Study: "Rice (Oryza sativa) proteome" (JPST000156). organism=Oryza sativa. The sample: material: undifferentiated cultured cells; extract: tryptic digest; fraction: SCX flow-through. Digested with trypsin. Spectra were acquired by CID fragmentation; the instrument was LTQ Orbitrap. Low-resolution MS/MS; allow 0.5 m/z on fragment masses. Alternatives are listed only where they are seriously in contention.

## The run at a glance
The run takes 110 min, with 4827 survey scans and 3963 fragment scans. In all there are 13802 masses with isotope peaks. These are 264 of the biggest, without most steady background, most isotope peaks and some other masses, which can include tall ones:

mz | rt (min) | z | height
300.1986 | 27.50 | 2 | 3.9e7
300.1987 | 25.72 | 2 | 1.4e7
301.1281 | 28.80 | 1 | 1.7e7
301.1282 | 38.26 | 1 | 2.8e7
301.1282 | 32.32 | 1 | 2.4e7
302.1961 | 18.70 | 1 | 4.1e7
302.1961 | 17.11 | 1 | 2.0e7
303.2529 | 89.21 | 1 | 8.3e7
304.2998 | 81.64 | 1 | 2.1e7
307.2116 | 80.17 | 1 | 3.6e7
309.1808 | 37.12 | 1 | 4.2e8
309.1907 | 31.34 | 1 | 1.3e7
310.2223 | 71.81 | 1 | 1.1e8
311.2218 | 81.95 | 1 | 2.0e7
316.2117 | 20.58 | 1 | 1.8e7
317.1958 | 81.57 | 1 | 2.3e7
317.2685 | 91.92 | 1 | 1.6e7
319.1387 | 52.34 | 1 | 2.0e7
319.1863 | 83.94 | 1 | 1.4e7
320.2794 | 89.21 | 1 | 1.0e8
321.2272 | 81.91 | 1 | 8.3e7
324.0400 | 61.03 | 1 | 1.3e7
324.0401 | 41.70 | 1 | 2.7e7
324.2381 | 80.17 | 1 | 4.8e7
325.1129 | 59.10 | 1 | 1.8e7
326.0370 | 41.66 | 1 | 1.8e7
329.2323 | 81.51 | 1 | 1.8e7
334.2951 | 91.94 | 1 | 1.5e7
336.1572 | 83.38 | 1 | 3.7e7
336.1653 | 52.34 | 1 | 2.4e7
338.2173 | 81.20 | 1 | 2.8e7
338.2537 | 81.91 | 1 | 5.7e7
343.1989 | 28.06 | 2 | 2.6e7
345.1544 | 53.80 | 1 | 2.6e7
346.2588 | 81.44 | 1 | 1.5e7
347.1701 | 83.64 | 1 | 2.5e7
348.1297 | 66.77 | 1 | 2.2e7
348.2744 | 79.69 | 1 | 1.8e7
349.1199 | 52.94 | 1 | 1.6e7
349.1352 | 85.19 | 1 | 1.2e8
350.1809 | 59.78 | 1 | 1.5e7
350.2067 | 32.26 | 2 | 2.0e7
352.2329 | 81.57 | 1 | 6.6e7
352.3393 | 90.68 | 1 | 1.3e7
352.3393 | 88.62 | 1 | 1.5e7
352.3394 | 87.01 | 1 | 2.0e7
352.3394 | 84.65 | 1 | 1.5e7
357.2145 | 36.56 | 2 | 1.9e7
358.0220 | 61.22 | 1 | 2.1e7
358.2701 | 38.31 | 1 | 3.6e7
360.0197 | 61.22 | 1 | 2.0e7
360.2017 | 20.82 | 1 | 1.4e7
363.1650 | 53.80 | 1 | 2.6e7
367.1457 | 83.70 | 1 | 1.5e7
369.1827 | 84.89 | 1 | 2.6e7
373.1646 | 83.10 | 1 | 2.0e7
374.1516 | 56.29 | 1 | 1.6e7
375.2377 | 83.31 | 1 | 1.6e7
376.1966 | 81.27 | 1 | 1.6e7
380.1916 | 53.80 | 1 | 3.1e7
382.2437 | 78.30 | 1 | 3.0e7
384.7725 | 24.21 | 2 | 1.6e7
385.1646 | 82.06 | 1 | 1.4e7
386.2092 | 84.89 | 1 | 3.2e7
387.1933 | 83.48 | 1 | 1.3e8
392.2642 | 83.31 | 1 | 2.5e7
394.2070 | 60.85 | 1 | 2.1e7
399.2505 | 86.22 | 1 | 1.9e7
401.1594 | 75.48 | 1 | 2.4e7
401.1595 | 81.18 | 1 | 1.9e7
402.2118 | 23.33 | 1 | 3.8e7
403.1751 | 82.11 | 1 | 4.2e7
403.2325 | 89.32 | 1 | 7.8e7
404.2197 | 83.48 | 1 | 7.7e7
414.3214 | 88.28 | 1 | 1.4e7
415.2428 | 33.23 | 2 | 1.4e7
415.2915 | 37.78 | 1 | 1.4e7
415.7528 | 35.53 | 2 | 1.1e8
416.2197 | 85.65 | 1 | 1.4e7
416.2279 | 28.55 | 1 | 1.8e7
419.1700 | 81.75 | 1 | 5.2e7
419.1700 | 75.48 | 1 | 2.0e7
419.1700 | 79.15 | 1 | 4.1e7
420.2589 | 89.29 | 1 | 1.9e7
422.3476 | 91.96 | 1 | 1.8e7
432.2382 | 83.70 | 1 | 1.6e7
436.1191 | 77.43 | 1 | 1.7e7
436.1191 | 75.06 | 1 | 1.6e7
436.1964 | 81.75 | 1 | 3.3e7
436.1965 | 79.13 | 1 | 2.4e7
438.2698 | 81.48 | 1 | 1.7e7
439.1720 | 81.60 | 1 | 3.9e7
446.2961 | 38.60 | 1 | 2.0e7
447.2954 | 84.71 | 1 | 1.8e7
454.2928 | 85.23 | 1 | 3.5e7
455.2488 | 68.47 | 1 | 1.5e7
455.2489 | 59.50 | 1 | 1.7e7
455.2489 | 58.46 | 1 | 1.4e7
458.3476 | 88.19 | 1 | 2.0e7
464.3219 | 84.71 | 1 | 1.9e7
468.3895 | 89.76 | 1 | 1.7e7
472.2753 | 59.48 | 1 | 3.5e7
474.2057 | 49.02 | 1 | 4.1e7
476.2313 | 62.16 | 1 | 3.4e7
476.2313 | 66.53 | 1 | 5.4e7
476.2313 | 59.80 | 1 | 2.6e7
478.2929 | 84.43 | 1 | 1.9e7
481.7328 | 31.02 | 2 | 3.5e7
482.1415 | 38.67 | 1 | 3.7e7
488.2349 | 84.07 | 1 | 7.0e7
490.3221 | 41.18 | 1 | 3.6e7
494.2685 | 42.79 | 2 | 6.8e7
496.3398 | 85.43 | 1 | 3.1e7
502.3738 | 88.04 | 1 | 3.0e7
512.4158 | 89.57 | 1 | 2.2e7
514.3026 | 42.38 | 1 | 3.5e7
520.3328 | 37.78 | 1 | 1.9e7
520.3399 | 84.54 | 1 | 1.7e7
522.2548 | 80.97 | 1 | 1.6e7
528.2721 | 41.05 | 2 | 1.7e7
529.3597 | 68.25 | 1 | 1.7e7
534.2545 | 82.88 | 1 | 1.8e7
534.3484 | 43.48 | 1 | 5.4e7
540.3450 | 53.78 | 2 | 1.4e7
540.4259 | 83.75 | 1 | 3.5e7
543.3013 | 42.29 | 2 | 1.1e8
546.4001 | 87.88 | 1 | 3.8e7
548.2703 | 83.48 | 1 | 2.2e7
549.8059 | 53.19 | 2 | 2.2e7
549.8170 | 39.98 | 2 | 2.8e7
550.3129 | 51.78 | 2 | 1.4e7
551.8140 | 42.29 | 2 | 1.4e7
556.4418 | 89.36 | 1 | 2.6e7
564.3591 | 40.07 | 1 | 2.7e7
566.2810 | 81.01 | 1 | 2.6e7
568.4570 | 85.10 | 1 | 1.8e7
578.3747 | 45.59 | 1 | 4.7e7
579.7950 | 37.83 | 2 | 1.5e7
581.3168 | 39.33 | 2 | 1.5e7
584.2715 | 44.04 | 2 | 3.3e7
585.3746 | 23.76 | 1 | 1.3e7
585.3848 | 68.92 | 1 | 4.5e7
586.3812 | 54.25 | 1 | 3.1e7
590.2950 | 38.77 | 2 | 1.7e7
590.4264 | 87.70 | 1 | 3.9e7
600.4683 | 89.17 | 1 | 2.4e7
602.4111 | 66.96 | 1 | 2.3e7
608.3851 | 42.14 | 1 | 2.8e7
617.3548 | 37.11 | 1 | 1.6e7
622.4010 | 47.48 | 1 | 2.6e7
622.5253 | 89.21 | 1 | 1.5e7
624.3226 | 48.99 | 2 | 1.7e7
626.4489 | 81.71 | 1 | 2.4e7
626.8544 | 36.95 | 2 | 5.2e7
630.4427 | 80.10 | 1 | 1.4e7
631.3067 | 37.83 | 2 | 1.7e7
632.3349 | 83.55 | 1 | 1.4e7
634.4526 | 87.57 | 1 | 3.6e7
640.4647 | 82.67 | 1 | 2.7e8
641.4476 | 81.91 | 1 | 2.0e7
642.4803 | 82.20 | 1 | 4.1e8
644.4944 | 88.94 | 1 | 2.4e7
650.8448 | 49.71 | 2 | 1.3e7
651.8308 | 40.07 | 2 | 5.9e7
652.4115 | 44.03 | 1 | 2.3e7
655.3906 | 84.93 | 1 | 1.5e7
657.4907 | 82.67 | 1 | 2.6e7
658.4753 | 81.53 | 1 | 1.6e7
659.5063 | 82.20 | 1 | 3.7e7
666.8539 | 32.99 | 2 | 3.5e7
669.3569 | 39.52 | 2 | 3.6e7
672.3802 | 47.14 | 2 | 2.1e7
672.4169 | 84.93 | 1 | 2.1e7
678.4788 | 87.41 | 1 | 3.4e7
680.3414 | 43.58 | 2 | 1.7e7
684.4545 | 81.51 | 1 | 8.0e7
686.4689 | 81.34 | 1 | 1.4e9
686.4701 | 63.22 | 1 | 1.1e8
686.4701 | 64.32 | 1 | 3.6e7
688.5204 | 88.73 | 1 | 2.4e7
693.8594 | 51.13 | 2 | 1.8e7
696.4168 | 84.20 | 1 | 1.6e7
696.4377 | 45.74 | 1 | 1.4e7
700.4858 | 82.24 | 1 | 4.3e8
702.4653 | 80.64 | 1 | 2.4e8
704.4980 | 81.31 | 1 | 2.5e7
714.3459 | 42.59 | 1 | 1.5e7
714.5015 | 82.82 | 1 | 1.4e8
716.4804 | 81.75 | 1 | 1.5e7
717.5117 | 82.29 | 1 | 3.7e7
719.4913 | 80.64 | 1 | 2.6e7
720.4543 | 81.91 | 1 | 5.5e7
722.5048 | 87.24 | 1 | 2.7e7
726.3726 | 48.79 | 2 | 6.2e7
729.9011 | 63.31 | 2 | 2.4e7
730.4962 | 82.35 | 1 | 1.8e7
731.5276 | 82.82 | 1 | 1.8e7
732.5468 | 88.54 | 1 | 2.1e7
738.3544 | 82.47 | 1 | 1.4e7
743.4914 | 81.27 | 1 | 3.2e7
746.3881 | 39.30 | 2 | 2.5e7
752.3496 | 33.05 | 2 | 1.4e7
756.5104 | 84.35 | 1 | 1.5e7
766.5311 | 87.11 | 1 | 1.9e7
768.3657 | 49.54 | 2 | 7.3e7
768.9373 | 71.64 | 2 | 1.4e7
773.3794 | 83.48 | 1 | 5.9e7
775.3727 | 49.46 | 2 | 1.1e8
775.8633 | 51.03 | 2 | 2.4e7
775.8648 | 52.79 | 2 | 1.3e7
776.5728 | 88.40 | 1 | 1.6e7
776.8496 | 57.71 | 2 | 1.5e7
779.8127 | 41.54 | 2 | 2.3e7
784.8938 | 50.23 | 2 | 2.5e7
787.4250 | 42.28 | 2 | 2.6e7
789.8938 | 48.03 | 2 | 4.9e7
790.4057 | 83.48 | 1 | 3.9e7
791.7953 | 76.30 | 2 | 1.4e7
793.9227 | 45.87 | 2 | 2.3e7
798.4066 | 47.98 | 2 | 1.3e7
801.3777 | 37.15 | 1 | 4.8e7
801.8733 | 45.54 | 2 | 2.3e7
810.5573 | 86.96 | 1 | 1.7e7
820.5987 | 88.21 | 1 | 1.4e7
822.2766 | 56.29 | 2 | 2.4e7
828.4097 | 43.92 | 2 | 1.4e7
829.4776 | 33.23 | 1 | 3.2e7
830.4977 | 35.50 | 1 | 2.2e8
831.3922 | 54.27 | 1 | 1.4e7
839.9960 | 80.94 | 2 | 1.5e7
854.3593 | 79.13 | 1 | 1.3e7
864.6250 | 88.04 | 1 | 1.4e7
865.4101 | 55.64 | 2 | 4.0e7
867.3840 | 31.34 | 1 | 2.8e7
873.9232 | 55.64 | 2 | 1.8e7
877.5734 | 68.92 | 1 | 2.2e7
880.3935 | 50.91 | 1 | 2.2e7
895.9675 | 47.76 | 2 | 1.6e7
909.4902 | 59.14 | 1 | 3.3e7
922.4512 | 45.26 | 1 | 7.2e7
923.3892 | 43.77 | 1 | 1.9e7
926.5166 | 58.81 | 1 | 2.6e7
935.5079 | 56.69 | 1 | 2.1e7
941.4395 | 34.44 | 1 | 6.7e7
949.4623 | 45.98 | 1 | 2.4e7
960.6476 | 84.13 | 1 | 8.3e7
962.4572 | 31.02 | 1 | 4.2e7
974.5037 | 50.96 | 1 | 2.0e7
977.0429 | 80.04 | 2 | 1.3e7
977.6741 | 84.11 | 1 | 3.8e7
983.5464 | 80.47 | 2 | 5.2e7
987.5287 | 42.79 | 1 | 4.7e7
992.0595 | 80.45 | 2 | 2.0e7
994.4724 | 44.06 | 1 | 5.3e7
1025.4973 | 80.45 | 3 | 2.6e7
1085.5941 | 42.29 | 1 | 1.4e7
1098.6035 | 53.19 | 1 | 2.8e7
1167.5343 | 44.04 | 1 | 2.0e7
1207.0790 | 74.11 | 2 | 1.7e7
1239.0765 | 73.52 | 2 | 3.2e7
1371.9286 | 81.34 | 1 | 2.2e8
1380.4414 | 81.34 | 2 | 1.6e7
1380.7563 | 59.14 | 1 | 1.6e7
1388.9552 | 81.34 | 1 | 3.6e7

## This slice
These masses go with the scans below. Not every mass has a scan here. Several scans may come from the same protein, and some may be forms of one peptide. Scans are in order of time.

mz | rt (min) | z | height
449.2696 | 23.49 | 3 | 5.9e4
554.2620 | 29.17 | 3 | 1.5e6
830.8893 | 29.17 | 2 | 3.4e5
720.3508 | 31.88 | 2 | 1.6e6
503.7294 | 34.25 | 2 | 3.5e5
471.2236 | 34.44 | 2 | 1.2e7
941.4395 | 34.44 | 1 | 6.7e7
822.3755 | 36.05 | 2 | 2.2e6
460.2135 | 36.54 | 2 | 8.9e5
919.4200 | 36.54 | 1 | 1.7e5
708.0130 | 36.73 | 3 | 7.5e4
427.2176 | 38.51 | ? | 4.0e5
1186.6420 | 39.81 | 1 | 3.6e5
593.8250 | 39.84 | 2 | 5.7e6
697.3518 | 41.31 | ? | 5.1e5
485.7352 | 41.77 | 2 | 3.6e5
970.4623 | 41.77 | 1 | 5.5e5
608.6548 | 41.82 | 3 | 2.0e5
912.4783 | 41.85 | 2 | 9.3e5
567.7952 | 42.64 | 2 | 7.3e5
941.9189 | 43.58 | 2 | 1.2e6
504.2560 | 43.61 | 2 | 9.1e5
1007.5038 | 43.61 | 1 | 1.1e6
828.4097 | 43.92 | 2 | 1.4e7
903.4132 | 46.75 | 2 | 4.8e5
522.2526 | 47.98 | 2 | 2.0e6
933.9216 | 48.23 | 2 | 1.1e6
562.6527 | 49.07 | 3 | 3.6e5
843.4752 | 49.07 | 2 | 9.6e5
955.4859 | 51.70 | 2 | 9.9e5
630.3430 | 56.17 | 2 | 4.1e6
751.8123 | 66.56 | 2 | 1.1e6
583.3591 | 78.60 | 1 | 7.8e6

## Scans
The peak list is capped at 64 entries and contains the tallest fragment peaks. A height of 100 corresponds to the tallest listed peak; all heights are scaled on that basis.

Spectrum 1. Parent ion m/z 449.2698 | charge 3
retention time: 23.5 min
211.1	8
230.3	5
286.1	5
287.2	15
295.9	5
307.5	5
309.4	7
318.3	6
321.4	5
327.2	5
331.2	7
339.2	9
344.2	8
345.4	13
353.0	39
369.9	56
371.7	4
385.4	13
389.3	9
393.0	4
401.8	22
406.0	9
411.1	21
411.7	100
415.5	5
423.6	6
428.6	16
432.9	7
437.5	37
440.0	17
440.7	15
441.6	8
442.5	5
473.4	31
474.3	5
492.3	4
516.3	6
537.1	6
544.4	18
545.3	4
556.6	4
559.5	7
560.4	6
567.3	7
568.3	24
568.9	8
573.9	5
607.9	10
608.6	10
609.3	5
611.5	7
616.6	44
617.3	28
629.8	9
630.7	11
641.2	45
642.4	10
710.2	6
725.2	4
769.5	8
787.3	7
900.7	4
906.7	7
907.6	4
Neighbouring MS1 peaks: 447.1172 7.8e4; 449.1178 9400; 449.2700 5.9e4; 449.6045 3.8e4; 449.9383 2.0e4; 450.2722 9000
Best match: LPTKPAPPAQAVR (prob. 0.99)
Peak labels: 345.4: y3+ | 473.4: y4+ | 544.4: y5+ | 641.2: y6+ | 321.4: y6++ | 369.9: y7++ | 906.7: y9+ | 568.3: y11++ | 616.6: y12++ | 411.7: y12+++ | 211.1: b2+ | 353.0: b7++ | 401.8: b8++ | 437.5: b9++ | 537.1: b11++ | 607.9: y12-H2O++ | 428.6: b9-H2O++ | 474.3: y4+ iso1 | 545.3: y5+ iso1 | 642.4: y6+ iso1 | 907.6: y9+ iso1

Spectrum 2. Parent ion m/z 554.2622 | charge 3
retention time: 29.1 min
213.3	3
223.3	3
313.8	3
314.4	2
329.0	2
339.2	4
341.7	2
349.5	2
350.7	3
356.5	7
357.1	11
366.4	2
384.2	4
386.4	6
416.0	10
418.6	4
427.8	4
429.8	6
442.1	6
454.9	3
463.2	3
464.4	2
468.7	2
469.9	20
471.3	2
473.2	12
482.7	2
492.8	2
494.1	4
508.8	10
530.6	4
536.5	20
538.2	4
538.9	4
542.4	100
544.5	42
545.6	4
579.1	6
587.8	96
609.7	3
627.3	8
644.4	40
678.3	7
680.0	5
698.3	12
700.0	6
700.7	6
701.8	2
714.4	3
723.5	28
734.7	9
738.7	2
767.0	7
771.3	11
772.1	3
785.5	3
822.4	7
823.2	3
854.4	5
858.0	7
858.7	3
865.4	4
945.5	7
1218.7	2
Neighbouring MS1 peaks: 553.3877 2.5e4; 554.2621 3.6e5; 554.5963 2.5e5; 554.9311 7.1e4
Best match: QSSALSAASSAC(+57.02)DHIR (prob. 0.99)
Peak labels: 771.3: y6+ | 945.5: y8+ | 473.2: y8++ | 508.8: y9++ | 544.5: y10++ | 587.8: y11++ | 644.4: y12++ | 680.0: y13++ | 723.5: y14++ | 767.0: y15++ | 357.1: b4-NH3+ | 627.3: b7-H2O+ | 698.3: b8-H2O+ | 734.7: b15-H2O++ | 772.1: y6+ iso1

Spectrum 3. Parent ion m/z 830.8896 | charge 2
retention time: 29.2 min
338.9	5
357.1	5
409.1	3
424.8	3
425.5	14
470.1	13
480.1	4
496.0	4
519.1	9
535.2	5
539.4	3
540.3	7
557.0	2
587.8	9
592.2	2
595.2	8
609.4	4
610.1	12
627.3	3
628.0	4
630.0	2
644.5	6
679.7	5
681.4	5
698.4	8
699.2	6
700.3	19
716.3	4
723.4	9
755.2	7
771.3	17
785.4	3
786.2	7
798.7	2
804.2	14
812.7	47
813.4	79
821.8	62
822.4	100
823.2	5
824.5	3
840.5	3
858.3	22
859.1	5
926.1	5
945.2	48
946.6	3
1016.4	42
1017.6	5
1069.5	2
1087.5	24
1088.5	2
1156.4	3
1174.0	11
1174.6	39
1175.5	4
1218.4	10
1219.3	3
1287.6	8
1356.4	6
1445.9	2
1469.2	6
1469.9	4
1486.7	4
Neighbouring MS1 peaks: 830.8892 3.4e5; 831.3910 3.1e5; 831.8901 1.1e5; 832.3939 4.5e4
Same neutral mass as scan 2, in a different charge state and at about the same time. Recurring here: that scan's y6+, y8+, y11++ and y14++.
Best match: QSSALSAASSAC(+57.02)DHIR (prob. 0.99)
Peak labels: 540.3: y4+ | 700.3: y5+ | 771.3: y6+ | 858.3: y7+ | 945.2: y8+ | 1016.4: y9+ | 1087.5: y10+ | 1174.6: y11+ | 587.8: y11++ | 1287.6: y12+ | 723.4: y14++ | 716.3: b8+ | 1486.7: b15+ | 1069.5: y10-H2O+ | 357.1: b4-NH3+ | 470.1: b5-NH3+ | 627.3: b7-H2O+ | 698.4: b8-H2O+ | 785.4: b9-H2O+ | 1218.4: b13-H2O+ | 821.8: prec-H2O++ | 1017.6: y9+ iso1 | 1088.5: y10+ iso1 | 1175.5: y11+ iso1 | 1219.3: b13-H2O+ iso1

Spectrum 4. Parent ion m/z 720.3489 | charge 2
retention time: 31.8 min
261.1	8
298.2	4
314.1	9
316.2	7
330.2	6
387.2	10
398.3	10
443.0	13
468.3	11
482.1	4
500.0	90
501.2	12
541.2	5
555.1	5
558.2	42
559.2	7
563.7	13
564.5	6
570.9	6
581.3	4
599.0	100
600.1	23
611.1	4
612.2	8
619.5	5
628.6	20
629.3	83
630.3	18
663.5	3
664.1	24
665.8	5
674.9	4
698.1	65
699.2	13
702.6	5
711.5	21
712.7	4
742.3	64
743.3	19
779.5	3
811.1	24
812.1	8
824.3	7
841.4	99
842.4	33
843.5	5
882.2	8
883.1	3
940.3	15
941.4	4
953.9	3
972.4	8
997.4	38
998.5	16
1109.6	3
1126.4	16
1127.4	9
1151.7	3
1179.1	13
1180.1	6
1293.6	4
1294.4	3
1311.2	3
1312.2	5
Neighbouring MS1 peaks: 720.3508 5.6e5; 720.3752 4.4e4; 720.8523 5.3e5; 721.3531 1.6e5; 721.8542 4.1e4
Best match: (+42.01)-AAEEGVVIAC(+57.02)HNK (prob. 0.99)
Peak labels: 261.1: y2+ | 398.3: y3+ | 558.2: y4+ | 629.3: y5+ | 742.3: y6+ | 841.4: y7+ | 940.3: y8+ | 997.4: y9+ | 1126.4: y10+ | 563.7: y10++ | 628.6: y11++ | 664.1: y12++ | 314.1: b3+ | 443.0: b4+ | 500.0: b5+ | 599.0: b6+ | 698.1: b7+ | 811.1: b8+ | 882.2: b9+ | 1293.6: b12+ | 611.1: y5-H2O+ | 612.2: y5-NH3+ | 824.3: y7-NH3+ | 482.1: b5-H2O+ | 501.2: b5+ iso1 | 559.2: y4+ iso1 | 600.1: b6+ iso1 | 630.3: y5+ iso1 | 699.2: b7+ iso1 | 743.3: y6+ iso1 | 812.1: b8+ iso1 | 842.4: y7+ iso1 | 883.1: b9+ iso1 | 941.4: y8+ iso1 | 998.5: y9+ iso1 | 1127.4: y10+ iso1 | 1294.4: b12+ iso1

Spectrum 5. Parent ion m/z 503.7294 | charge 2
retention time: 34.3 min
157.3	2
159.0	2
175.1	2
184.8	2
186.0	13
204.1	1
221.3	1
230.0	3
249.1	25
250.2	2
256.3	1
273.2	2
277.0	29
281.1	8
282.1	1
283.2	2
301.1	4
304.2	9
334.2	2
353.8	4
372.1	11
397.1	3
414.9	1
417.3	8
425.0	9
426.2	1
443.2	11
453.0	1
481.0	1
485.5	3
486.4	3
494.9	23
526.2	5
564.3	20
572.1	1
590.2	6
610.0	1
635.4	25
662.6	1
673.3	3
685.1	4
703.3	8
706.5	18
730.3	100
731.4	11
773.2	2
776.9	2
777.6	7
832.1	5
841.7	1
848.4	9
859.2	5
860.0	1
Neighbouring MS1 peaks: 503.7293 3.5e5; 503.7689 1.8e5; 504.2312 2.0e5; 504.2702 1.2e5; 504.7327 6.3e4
Best match: FEGFEYSK (prob. 0.99)
Peak labels: 397.1: y3+ | 526.2: y4+ | 673.3: y5+ | 730.3: y6+ | 859.2: y7+ | 277.0: b2+ | 249.1: a2+ | 494.9: prec-H2O++ | 731.4: y6+ iso1

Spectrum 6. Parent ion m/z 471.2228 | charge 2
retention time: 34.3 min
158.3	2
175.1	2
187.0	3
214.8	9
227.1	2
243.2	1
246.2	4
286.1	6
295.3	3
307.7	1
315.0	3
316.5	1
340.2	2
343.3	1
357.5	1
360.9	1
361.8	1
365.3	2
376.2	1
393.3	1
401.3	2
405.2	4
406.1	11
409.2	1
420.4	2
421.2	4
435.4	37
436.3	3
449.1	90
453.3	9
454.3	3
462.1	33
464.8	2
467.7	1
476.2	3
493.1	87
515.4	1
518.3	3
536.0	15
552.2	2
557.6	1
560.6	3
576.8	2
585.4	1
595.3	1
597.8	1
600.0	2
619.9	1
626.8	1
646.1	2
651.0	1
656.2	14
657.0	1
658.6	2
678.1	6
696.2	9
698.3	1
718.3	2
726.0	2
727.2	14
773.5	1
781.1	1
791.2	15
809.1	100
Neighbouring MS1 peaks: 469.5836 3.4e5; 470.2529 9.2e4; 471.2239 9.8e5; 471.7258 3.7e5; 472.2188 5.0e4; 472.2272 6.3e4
Best match: TLAYSC(+57.02)LN (prob. 0.99)
Peak labels: 406.1: y3+ | 493.1: y4+ | 656.2: y5+ | 727.2: y6+ | 286.1: b3+ | 449.1: b4+ | 536.0: b5+ | 696.2: b6+ | 809.1: b7+ | 791.2: b7-H2O+ | 187.0: a2+ | 421.2: a4+ | 462.1: prec-H2O++

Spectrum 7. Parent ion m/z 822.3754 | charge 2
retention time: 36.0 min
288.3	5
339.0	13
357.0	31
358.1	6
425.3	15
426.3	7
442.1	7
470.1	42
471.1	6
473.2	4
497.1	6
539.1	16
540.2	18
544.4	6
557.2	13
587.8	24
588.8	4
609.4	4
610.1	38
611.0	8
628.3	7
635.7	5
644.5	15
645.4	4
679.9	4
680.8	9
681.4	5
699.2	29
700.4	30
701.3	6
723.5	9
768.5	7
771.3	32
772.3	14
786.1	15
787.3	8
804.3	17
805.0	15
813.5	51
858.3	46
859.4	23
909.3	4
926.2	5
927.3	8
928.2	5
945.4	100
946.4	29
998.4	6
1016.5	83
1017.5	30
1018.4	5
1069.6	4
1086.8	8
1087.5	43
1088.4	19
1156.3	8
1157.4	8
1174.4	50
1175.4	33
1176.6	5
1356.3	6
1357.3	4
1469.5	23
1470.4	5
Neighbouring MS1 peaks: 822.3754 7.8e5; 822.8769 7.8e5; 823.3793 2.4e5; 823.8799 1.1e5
Against scan 3, the neutral mass is about 17.03 Da lighter. Shared peaks include scan 3's y6+, y7+, y8+, y9+, y10+, y11+, y11++ and y14++. Shifted by that mass: that scan's b8+ to 699.2, b15+ to 1469.5.
Best match: (-17.03)-QSSALSAASSAC(+57.02)DHIR (prob. 0.99)
Peak labels: 288.3: y2+ | 425.3: y3+ | 700.4: y5+ | 771.3: y6+ | 858.3: y7+ | 945.4: y8+ | 473.2: y8++ | 1016.5: y9+ | 1087.5: y10+ | 544.4: y10++ | 1174.4: y11+ | 587.8: y11++ | 644.5: y12++ | 679.9: y13++ | 723.5: y14++ | 357.0: b4+ | 470.1: b5+ | 557.2: b6+ | 628.3: b7+ | 699.2: b8+ | 786.1: b9+ | 1356.3: b14+ | 1469.5: b15+ | 998.4: y9-H2O+ | 1069.6: y10-H2O+ | 1156.3: y11-H2O+ | 339.0: b4-H2O+ | 539.1: b6-H2O+ | 610.1: b7-H2O+ | 681.4: b8-H2O+ | 926.2: b11-H2O+ | 442.1: a5+ | 540.2: y4+ or b6-NH3+ | 813.5: prec-H2O++ | 358.1: b4+ iso1 | 471.1: b5+ iso1 | 701.3: y5+ iso1 | 772.3: y6+ iso1 | 787.3: b9+ iso1 | 859.4: y7+ iso1 | 946.4: y8+ iso1 | 1017.5: y9+ iso1 | 1088.4: y10+ iso1 | 1175.4: y11+ iso1 | 1357.3: b14+ iso1 | 1470.4: b15+ iso1

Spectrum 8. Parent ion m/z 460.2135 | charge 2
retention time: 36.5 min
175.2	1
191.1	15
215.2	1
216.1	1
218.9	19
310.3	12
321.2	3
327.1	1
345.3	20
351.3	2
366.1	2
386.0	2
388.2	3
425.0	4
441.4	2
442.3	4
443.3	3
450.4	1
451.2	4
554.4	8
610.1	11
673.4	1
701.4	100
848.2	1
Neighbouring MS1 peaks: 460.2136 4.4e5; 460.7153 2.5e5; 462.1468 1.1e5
Best match: AFFEDYK (prob. 0.99)
Peak labels: 310.3: y2+ | 425.0: y3+ | 554.4: y4+ | 701.4: y5+ | 351.3: y5++ | 218.9: b2+ | 610.1: b5+ | 191.1: a2+ | 451.2: prec-H2O++

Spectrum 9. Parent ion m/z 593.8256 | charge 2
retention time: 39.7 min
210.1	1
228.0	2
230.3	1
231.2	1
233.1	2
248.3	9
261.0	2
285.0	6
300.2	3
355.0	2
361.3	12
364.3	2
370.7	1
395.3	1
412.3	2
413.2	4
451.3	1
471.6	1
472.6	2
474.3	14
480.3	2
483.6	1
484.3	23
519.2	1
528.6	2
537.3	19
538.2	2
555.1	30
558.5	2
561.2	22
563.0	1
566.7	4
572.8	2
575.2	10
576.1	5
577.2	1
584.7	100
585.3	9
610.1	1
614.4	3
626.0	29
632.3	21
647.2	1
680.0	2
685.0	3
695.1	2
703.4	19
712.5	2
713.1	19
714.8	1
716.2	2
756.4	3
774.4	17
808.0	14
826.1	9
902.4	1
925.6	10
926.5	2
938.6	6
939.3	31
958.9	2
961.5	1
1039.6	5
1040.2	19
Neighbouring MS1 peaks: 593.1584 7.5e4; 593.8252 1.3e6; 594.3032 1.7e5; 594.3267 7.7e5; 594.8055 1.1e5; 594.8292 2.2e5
Best match: (+42.01)-AGGGQAAASLLTK (prob. 0.99)
Peak labels: 248.3: y2+ | 361.3: y3+ | 474.3: y4+ | 561.2: y5+ | 632.3: y6+ | 703.4: y7+ | 774.4: y8+ | 480.3: y10++ | 285.0: b4+ | 413.2: b5+ | 484.3: b6+ | 555.1: b7+ | 626.0: b8+ | 713.1: b9+ | 826.1: b10+ | 939.3: b11+ | 1040.2: b12+ | 614.4: y6-H2O+ | 756.4: y8-H2O+ | 537.3: y12++ or b7-H2O+ | 584.7: prec-H2O++

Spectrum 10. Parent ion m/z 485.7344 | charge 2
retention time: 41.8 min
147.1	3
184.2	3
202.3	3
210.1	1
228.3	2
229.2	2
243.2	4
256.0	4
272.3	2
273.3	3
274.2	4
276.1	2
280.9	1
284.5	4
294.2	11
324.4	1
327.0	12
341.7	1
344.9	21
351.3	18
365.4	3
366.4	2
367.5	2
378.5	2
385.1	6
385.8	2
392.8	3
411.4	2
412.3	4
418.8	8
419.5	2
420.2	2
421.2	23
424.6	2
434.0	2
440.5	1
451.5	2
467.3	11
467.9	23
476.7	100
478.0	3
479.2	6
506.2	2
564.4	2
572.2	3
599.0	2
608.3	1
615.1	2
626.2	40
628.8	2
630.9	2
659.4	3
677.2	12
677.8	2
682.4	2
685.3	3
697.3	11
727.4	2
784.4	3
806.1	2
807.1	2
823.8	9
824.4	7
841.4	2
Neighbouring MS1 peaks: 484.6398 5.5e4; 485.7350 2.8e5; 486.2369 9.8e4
Best match: (+42.01)-SGSAFNAFK (prob. 0.99)
Peak labels: 147.1: y1+ | 294.2: y2+ | 365.4: y3+ | 479.2: y4+ | 626.2: y5+ | 697.3: y6+ | 784.4: y7+ | 392.8: y7++ | 421.2: y8++ | 274.2: b3+ | 344.9: b4+ | 677.2: b7+ | 256.0: b3-H2O+ | 327.0: b4-H2O+ | 659.4: b7-H2O+ | 476.7: prec-H2O++

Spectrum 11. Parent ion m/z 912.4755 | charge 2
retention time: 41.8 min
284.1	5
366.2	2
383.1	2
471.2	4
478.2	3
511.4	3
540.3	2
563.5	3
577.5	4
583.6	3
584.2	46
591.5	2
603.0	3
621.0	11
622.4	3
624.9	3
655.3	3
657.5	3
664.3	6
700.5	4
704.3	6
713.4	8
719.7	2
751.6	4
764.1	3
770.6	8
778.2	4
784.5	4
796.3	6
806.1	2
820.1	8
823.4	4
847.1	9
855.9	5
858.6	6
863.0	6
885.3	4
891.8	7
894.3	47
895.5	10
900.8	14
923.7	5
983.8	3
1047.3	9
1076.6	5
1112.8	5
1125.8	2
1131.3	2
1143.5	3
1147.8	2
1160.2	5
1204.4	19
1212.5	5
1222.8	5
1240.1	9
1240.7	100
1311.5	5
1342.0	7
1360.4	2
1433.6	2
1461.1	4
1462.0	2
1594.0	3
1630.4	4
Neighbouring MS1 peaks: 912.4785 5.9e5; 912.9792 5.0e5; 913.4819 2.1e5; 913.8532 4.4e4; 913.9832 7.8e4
Best match: (+42.01)-AAVDNAPPSPVVTVTSTR (prob. 0.99)
Peak labels: 1240.7: y12+ | 621.0: y12++ | 713.4: y14++ | 855.9: y17++ | 284.1: b3+ | 584.2: b6+ | 847.1: y17-H2O++

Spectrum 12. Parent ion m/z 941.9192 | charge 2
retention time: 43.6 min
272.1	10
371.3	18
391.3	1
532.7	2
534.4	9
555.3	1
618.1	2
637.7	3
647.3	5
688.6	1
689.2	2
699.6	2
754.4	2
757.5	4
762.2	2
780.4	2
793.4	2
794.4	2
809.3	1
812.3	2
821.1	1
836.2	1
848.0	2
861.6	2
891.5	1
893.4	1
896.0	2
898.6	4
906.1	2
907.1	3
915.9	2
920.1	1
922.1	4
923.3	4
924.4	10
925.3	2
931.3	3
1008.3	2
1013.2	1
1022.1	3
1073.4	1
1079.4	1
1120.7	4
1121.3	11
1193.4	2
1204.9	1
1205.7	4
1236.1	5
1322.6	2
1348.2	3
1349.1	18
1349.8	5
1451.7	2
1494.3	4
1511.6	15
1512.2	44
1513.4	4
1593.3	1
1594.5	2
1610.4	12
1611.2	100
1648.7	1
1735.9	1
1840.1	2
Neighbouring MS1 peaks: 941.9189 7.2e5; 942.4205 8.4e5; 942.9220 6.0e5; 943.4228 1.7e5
Best match: (+42.01)-M(+15.99)QNEEGQM(+15.99)VDLYVPR (prob. 0.99)
Peak labels: 272.1: y2+ | 371.3: y3+ | 534.4: y4+ | 647.3: y5+ | 1193.4: y10+ | 1022.1: b8+ | 1121.3: b9+ | 1236.1: b10+ | 1512.2: b12+ | 1611.2: b13+ | 1594.5: b13-NH3+ | 1513.4: b12+ iso1

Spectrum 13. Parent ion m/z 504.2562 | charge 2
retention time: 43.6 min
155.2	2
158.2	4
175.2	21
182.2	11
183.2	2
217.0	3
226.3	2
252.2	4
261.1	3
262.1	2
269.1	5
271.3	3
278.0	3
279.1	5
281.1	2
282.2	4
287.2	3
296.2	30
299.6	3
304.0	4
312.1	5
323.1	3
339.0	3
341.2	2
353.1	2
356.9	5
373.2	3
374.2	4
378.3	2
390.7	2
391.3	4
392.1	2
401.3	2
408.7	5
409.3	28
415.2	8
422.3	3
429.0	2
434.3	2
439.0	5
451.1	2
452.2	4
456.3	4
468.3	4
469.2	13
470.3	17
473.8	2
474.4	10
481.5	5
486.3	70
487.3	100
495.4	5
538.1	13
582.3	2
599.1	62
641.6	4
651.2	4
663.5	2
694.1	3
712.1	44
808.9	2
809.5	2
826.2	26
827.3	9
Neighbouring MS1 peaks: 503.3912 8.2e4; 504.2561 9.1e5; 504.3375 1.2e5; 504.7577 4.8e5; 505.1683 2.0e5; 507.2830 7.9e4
Best match: VEQLELNY (prob. 0.99)
Peak labels: 182.2: y1+ | 296.2: y2+ | 409.3: y3+ | 538.1: y4+ | 651.2: y5+ | 470.3: b4+ | 599.1: b5+ | 712.1: b6+ | 826.2: b7+ | 278.0: y2-H2O+ | 339.0: b3-H2O+ | 452.2: b4-H2O+ | 582.3: b5-NH3+ | 827.3: b7+ iso1

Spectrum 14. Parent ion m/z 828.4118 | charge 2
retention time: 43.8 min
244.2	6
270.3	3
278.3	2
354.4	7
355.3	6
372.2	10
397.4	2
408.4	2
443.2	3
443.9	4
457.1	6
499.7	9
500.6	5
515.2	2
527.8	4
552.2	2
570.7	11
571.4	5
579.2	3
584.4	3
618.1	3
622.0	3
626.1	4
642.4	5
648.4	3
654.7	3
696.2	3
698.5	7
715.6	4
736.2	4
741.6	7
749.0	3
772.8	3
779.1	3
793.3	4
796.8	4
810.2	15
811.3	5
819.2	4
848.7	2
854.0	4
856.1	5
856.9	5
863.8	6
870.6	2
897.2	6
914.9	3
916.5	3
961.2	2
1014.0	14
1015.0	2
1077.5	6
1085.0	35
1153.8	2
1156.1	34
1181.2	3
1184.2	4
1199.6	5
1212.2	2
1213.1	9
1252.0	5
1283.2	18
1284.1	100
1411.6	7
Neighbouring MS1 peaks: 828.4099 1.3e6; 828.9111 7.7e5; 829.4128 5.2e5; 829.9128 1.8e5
Best match: (+42.01)-ADVEVETEVAAGAQPK (prob. 0.99)
Peak labels: 244.2: y2+ | 372.2: y3+ | 443.2: y4+ | 571.4: y6+ | 642.4: y7+ | 1199.6: y12+ | 457.1: b4+ | 897.2: b8-H2O+

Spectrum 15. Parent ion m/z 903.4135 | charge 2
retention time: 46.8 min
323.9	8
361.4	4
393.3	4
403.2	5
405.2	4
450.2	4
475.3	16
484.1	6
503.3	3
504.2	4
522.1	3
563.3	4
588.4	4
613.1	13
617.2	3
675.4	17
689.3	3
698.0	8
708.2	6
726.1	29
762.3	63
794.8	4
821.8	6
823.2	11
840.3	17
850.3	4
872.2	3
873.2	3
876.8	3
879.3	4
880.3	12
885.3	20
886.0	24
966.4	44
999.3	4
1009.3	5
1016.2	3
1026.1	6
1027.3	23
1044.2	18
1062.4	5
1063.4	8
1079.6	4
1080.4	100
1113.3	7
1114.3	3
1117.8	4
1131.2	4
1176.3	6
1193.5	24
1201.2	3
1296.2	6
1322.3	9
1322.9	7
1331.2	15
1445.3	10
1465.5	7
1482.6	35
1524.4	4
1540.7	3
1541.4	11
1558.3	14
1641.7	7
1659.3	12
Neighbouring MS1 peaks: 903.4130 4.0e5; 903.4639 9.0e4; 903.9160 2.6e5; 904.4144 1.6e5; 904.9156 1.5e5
Best match: YC(+57.02)C(+57.02)EINGFSSLNLTK (prob. 0.99)
Peak labels: 475.3: y4+ | 675.4: y6+ | 762.3: y7+ | 966.4: y9+ | 1080.4: y10+ | 1193.5: y11+ | 1322.3: y12+ | 1482.6: y13+ | 821.8: y14++ | 323.9: b2+ | 484.1: b3+ | 613.1: b4+ | 726.1: b5+ | 840.3: b6+ | 1044.2: b8+ | 1131.2: b9+ | 1331.2: b11+ | 1445.3: b12+ | 1558.3: b13+ | 1659.3: b14+ | 1062.4: y10-H2O+ | 1063.4: y10-NH3+ | 1465.5: y13-NH3+ | 708.2: b5-H2O+ | 823.2: b6-NH3+ | 879.3: b7-H2O+ | 880.3: b7-NH3+ | 1026.1: b8-H2O+ | 1027.3: b8-NH3+ | 1113.3: b9-H2O+ | 1201.2: b10-NH3+ | 1541.4: b13-NH3+ | 1641.7: b14-H2O+ | 698.0: a5+

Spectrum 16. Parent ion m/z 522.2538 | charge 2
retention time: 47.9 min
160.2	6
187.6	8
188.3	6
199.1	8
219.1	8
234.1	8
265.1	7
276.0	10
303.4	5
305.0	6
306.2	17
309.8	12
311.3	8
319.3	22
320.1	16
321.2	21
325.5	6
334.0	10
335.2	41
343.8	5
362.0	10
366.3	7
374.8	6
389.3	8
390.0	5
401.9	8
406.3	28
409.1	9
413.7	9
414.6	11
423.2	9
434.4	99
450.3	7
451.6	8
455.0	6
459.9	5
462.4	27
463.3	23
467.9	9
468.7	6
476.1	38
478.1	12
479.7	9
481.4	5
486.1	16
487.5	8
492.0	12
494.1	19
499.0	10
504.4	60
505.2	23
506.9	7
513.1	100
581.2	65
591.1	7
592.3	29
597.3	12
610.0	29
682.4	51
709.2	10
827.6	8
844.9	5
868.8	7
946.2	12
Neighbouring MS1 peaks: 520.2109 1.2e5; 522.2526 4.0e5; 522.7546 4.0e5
Best match: (+42.01)-GVYTFVC(+57.02)R (prob. 0.98)
Peak labels: 335.2: y2+ | 434.4: y3+ | 581.2: y4+ | 682.4: y5+ | 423.2: y6++ | 199.1: b2+ | 709.2: b6+ | 827.6: y6-H2O+ | 592.3: b5-H2O+ | 513.1: prec-H2O++

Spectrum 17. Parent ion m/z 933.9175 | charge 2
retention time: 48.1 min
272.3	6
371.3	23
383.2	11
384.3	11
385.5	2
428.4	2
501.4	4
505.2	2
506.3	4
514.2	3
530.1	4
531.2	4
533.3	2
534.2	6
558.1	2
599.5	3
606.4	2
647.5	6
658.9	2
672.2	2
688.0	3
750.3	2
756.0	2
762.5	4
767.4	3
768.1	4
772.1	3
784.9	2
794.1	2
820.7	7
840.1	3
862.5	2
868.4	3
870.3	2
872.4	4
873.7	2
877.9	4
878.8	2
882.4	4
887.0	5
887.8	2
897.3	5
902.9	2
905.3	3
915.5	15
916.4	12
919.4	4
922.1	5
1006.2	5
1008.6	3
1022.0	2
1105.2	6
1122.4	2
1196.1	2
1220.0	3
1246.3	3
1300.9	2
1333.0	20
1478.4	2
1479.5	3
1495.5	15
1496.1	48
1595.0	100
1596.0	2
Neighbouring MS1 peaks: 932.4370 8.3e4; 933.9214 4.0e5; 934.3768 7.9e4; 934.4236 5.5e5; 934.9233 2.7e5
Compared with scan 12, this peptide measures about 16.00 Da lighter. Shared peaks include scan 12's y2+, y3+, y4+ and y5+. Shifted by that mass: that scan's b8+ to 1006.2, b9+ to 1105.2, b12+ to 1496.1.
Best match: (+42.01)-MQNEEGQM(+15.99)VDLYVPR (prob. 0.75); else (+42.01)-M(+15.99)QNEEGQMVDLYVPR (prob. 0.20)
Positional isomers that this scan does not fully resolve.
Peak labels (best match): 272.3: y2+ | 371.3: y3+ | 534.2: y4+ | 647.5: y5+ | 762.5: y6+ | 1006.2: b8+ | 1105.2: b9+ | 1496.1: b12+ | 1479.5: b12-NH3+

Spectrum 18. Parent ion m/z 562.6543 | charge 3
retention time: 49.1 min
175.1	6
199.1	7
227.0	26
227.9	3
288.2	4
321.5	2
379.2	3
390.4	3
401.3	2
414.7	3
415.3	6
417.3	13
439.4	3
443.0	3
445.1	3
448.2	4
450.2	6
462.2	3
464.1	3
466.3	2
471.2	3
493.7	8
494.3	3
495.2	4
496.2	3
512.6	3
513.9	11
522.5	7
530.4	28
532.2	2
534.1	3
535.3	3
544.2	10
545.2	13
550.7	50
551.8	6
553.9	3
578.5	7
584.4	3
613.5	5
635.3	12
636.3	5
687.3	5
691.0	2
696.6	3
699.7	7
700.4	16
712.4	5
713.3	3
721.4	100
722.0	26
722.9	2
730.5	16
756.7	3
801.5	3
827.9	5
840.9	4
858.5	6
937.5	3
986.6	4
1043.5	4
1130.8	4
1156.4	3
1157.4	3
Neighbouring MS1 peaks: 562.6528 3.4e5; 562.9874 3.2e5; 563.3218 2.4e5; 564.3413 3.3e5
Best match: LISEATAAAGTGLIELR (prob. 0.99)
Peak labels: 175.1: y1+ | 288.2: y2+ | 417.3: y3+ | 530.4: y4+ | 700.4: y6+ | 801.5: y7+ | 401.3: y7++ | 858.5: y8+ | 730.5: y15++ | 227.0: b2+ | 379.2: b8++ | 986.6: b11+ | 493.7: b11++ | 1043.5: b12+ | 635.3: b14++ | 721.4: y15-H2O++

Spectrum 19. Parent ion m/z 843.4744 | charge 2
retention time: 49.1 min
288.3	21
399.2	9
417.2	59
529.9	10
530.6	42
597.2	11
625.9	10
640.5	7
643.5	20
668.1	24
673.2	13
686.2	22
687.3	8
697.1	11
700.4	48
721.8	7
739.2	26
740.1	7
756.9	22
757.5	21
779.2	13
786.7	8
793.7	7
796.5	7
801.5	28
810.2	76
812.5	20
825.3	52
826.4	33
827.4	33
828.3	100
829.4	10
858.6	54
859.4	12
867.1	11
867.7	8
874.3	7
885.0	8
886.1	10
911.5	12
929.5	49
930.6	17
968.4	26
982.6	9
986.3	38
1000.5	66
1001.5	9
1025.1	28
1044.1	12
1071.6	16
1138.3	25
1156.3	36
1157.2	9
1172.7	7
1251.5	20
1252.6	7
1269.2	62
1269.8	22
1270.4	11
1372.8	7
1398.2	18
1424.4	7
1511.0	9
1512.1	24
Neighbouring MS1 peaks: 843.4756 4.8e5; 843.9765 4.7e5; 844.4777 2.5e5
The same neutral mass as scan 18, at another charge and at about the same time. Recurring here: scan 18's b11+, y2+, y3+, y6+, y7+ and y8+.
Best match: LISEATAAAGTGLIELR (prob. 0.99)
Peak labels: 288.3: y2+ | 417.2: y3+ | 643.5: y5+ | 700.4: y6+ | 801.5: y7+ | 858.6: y8+ | 929.5: y9+ | 1000.5: y10+ | 1071.6: y11+ | 1172.7: y12+ | 1372.8: y14+ | 686.2: b7+ | 757.5: b8+ | 828.3: b9+ | 986.3: b11+ | 1269.8: b14+ | 1512.1: b16+ | 399.2: y3-H2O+ | 911.5: y9-H2O+ | 982.6: y10-H2O+ | 597.2: b6-H2O+ | 968.4: b11-H2O+ | 687.3: b7+ iso1 | 829.4: b9+ iso1 | 859.4: y8+ iso1 | 930.6: y9+ iso1 | 1001.5: y10+ iso1

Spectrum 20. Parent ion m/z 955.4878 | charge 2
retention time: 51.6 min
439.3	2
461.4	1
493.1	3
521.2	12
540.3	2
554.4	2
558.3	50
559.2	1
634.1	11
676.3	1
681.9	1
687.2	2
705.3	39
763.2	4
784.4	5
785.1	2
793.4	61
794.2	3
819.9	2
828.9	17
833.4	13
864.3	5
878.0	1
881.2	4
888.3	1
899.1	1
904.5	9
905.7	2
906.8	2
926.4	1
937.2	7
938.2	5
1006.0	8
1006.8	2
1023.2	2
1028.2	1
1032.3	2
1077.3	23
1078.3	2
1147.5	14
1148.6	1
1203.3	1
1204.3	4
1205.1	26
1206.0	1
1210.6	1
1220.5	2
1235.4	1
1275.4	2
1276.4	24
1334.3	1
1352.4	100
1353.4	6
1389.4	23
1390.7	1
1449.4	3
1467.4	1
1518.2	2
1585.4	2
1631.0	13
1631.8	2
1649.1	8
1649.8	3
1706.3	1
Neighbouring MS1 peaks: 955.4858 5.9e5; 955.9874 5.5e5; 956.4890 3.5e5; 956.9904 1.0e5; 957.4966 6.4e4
Best match: (-17.03)-QAAAPVIEDQAQFPSLGGK (prob. 0.99)
Peak labels: 558.3: y6+ | 705.3: y7+ | 833.4: y8+ | 904.5: y9+ | 1147.5: y11+ | 1276.4: y12+ | 1389.4: y13+ | 793.4: y15++ | 828.9: y16++ | 864.3: y17++ | 521.2: b6+ | 634.1: b7+ | 763.2: b8+ | 1077.3: b11+ | 1352.4: b13+ | 1449.4: b14+ | 1649.8: b16+ | 784.4: y15-H2O++ | 493.1: a6+ | 559.2: y6+ iso1 | 1078.3: b11+ iso1 | 1148.6: y11+ iso1 | 1353.4: b13+ iso1

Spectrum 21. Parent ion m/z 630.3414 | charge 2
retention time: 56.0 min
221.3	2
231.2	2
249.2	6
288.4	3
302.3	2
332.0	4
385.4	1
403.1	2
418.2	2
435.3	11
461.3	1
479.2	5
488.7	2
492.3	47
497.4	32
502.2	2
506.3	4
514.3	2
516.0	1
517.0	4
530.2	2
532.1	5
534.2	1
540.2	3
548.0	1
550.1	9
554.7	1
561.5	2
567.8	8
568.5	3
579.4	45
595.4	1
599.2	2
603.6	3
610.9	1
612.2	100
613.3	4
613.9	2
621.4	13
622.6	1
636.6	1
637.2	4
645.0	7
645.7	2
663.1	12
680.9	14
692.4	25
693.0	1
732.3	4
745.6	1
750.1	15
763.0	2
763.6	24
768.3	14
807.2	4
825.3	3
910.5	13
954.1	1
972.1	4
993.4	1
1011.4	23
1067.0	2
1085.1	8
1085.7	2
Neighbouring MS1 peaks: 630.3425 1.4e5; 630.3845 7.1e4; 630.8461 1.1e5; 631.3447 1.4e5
Best match: FTTFALSGFIR (prob. 0.99)
Peak labels: 288.4: y2+ | 435.3: y3+ | 492.3: y4+ | 579.4: y5+ | 692.4: y6+ | 763.6: y7+ | 910.5: y8+ | 1011.4: y9+ | 506.3: y9++ | 249.2: b2+ | 497.4: b4+ | 568.5: b5+ | 768.3: b7+ | 825.3: b8+ | 332.0: b3-H2O+ | 479.2: b4-H2O+ | 550.1: b5-H2O+ | 807.2: b8-H2O+ | 540.2: a5+ | 621.4: prec-H2O++

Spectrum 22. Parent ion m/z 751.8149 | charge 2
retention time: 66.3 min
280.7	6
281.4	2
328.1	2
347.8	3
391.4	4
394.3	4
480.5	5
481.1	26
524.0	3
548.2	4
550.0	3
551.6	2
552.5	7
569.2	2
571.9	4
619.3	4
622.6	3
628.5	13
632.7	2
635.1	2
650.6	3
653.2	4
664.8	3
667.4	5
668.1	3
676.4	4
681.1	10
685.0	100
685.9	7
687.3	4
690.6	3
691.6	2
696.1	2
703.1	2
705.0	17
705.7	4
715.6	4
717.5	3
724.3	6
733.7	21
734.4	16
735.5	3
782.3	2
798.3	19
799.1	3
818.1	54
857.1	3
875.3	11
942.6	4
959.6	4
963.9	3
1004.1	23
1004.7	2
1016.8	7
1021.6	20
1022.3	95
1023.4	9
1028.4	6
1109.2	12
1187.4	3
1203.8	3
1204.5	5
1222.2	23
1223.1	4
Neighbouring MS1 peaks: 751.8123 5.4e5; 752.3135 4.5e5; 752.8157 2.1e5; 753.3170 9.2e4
Best match: EESEDDLGFSLFD (prob. 0.99)
Peak labels: 481.1: y4+ | 685.0: y6+ | 798.3: y7+ | 1028.4: y9+ | 705.0: b6+ | 818.1: b7+ | 875.3: b8+ | 1022.3: b9+ | 1109.2: b10+ | 1222.2: b11+ | 328.1: b3-H2O+ | 571.9: b5-H2O+ | 857.1: b8-H2O+ | 1004.1: b9-H2O+ | 685.9: y6+ iso1 | 799.1: y7+ iso1 | 1023.4: b9+ iso1 | 1223.1: b11+ iso1

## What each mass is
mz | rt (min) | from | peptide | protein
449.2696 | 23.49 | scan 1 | LPTKPAPPAQAVR | Nuclear RNA binding protein A (Q6I5E4)
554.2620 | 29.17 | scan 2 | QSSALSAASSAC(+57.02)DHIR | Os10g0478200
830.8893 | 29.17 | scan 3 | QSSALSAASSAC(+57.02)DHIR | Os10g0478200
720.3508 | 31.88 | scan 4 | (+42.01)-AAEEGVVIAC(+57.02)HNK | TRXH
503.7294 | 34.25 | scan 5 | FEGFEYSK | PURA1 (or a close relative)
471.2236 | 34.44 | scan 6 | TLAYSC(+57.02)LN | Os10g0478200
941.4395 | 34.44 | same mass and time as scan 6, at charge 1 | TLAYSC(+57.02)LN | Os10g0478200
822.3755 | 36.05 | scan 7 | (-17.03)-QSSALSAASSAC(+57.02)DHIR | Os10g0478200
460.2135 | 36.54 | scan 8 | AFFEDYK | APX1
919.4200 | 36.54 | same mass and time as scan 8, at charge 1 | AFFEDYK | APX1
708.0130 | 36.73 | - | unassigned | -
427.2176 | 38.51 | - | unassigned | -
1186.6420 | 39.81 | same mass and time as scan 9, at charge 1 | (+42.01)-AGGGQAAASLLTK | a variant or close relative of Prohibitin (Q0JCL7)
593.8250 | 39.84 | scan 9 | (+42.01)-AGGGQAAASLLTK | a variant or close relative of Prohibitin (Q0JCL7)
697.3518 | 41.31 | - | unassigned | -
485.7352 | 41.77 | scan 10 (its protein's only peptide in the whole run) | (+42.01)-SGSAFNAFK | Large ribosomal subunit protein uL30m (A0A0P0XB25) (rests on one peptide)
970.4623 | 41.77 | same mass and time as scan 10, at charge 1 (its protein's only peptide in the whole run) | (+42.01)-SGSAFNAFK | Large ribosomal subunit protein uL30m (A0A0P0XB25) (rests on one peptide)
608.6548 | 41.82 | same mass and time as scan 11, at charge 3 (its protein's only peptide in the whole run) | (+42.01)-AAVDNAPPSPVVTVTSTR | Uncharacterized protein (A3BVT2) (rests on one peptide)
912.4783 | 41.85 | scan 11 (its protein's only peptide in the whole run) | (+42.01)-AAVDNAPPSPVVTVTSTR | Uncharacterized protein (A3BVT2) (rests on one peptide)
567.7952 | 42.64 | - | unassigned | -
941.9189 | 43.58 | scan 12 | (+42.01)-M(+15.99)QNEEGQM(+15.99)VDLYVPR | RPS21
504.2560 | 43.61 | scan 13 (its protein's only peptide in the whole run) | VEQLELNY | USP (rests on one peptide)
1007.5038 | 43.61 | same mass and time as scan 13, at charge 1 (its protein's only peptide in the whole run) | VEQLELNY | USP (rests on one peptide)
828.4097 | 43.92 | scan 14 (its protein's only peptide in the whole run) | (+42.01)-ADVEVETEVAAGAQPK | RPS15 (rests on one peptide)
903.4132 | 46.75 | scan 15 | YC(+57.02)C(+57.02)EINGFSSLNLTK | PURA1 (or a close relative)
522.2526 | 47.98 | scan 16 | (+42.01)-GVYTFVC(+57.02)R | Os06g0701400
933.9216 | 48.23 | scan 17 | (+42.01)-MQNEEGQM(+15.99)VDLYVPR (site uncertain) | RPS21
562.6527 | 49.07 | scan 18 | LISEATAAAGTGLIELR | Prohibitin (Q0JCL7)
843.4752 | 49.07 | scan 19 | LISEATAAAGTGLIELR | Prohibitin (Q0JCL7)
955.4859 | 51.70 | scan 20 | (-17.03)-QAAAPVIEDQAQFPSLGGK | Nuclear RNA binding protein A (Q6I5E4)
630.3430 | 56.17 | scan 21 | FTTFALSGFIR | RPS21
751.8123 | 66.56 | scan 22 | EESEDDLGFSLFD | Os06g0701400
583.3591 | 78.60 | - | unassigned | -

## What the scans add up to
- Scans 1 and 20: 2 peptides of Nuclear RNA binding protein A (Os05g0589600, Q6I5E4). These scans cover residues 49-61 and 365-383 of its 383 residues.
- Scans 2, 3, 6 and 7: 2 peptides of Malate dehydrogenase, cytoplasmic (Os10g0478200, Q7XDC8). These scans cover residues 241-256 and 325-332 of its 332 residues.
- Scans 5 and 15: 2 peptides of Adenylosuccinate synthetase 1, chloroplastic (PURA1, Q10R17). These scans cover residues 236-243 and 380-394 of its 488 residues. Each could also come from a close relative.
- Scans 9, 18 and 19: 2 peptides of Prohibitin (Os04g0462900, Q0JCL7) or of its close relatives.
- Scans 12, 17 and 21: 2 peptides of Small ribosomal subunit protein eS21 (RPS21, P35687). These scans cover residues 1-15 and 49-59 of its 82 residues.
- Scans 16 and 22: 2 peptides of Large ribosomal subunit protein P3 (Os06g0701400, P56724). These scans cover residues 2-9 and 107-119 of its 119 residues.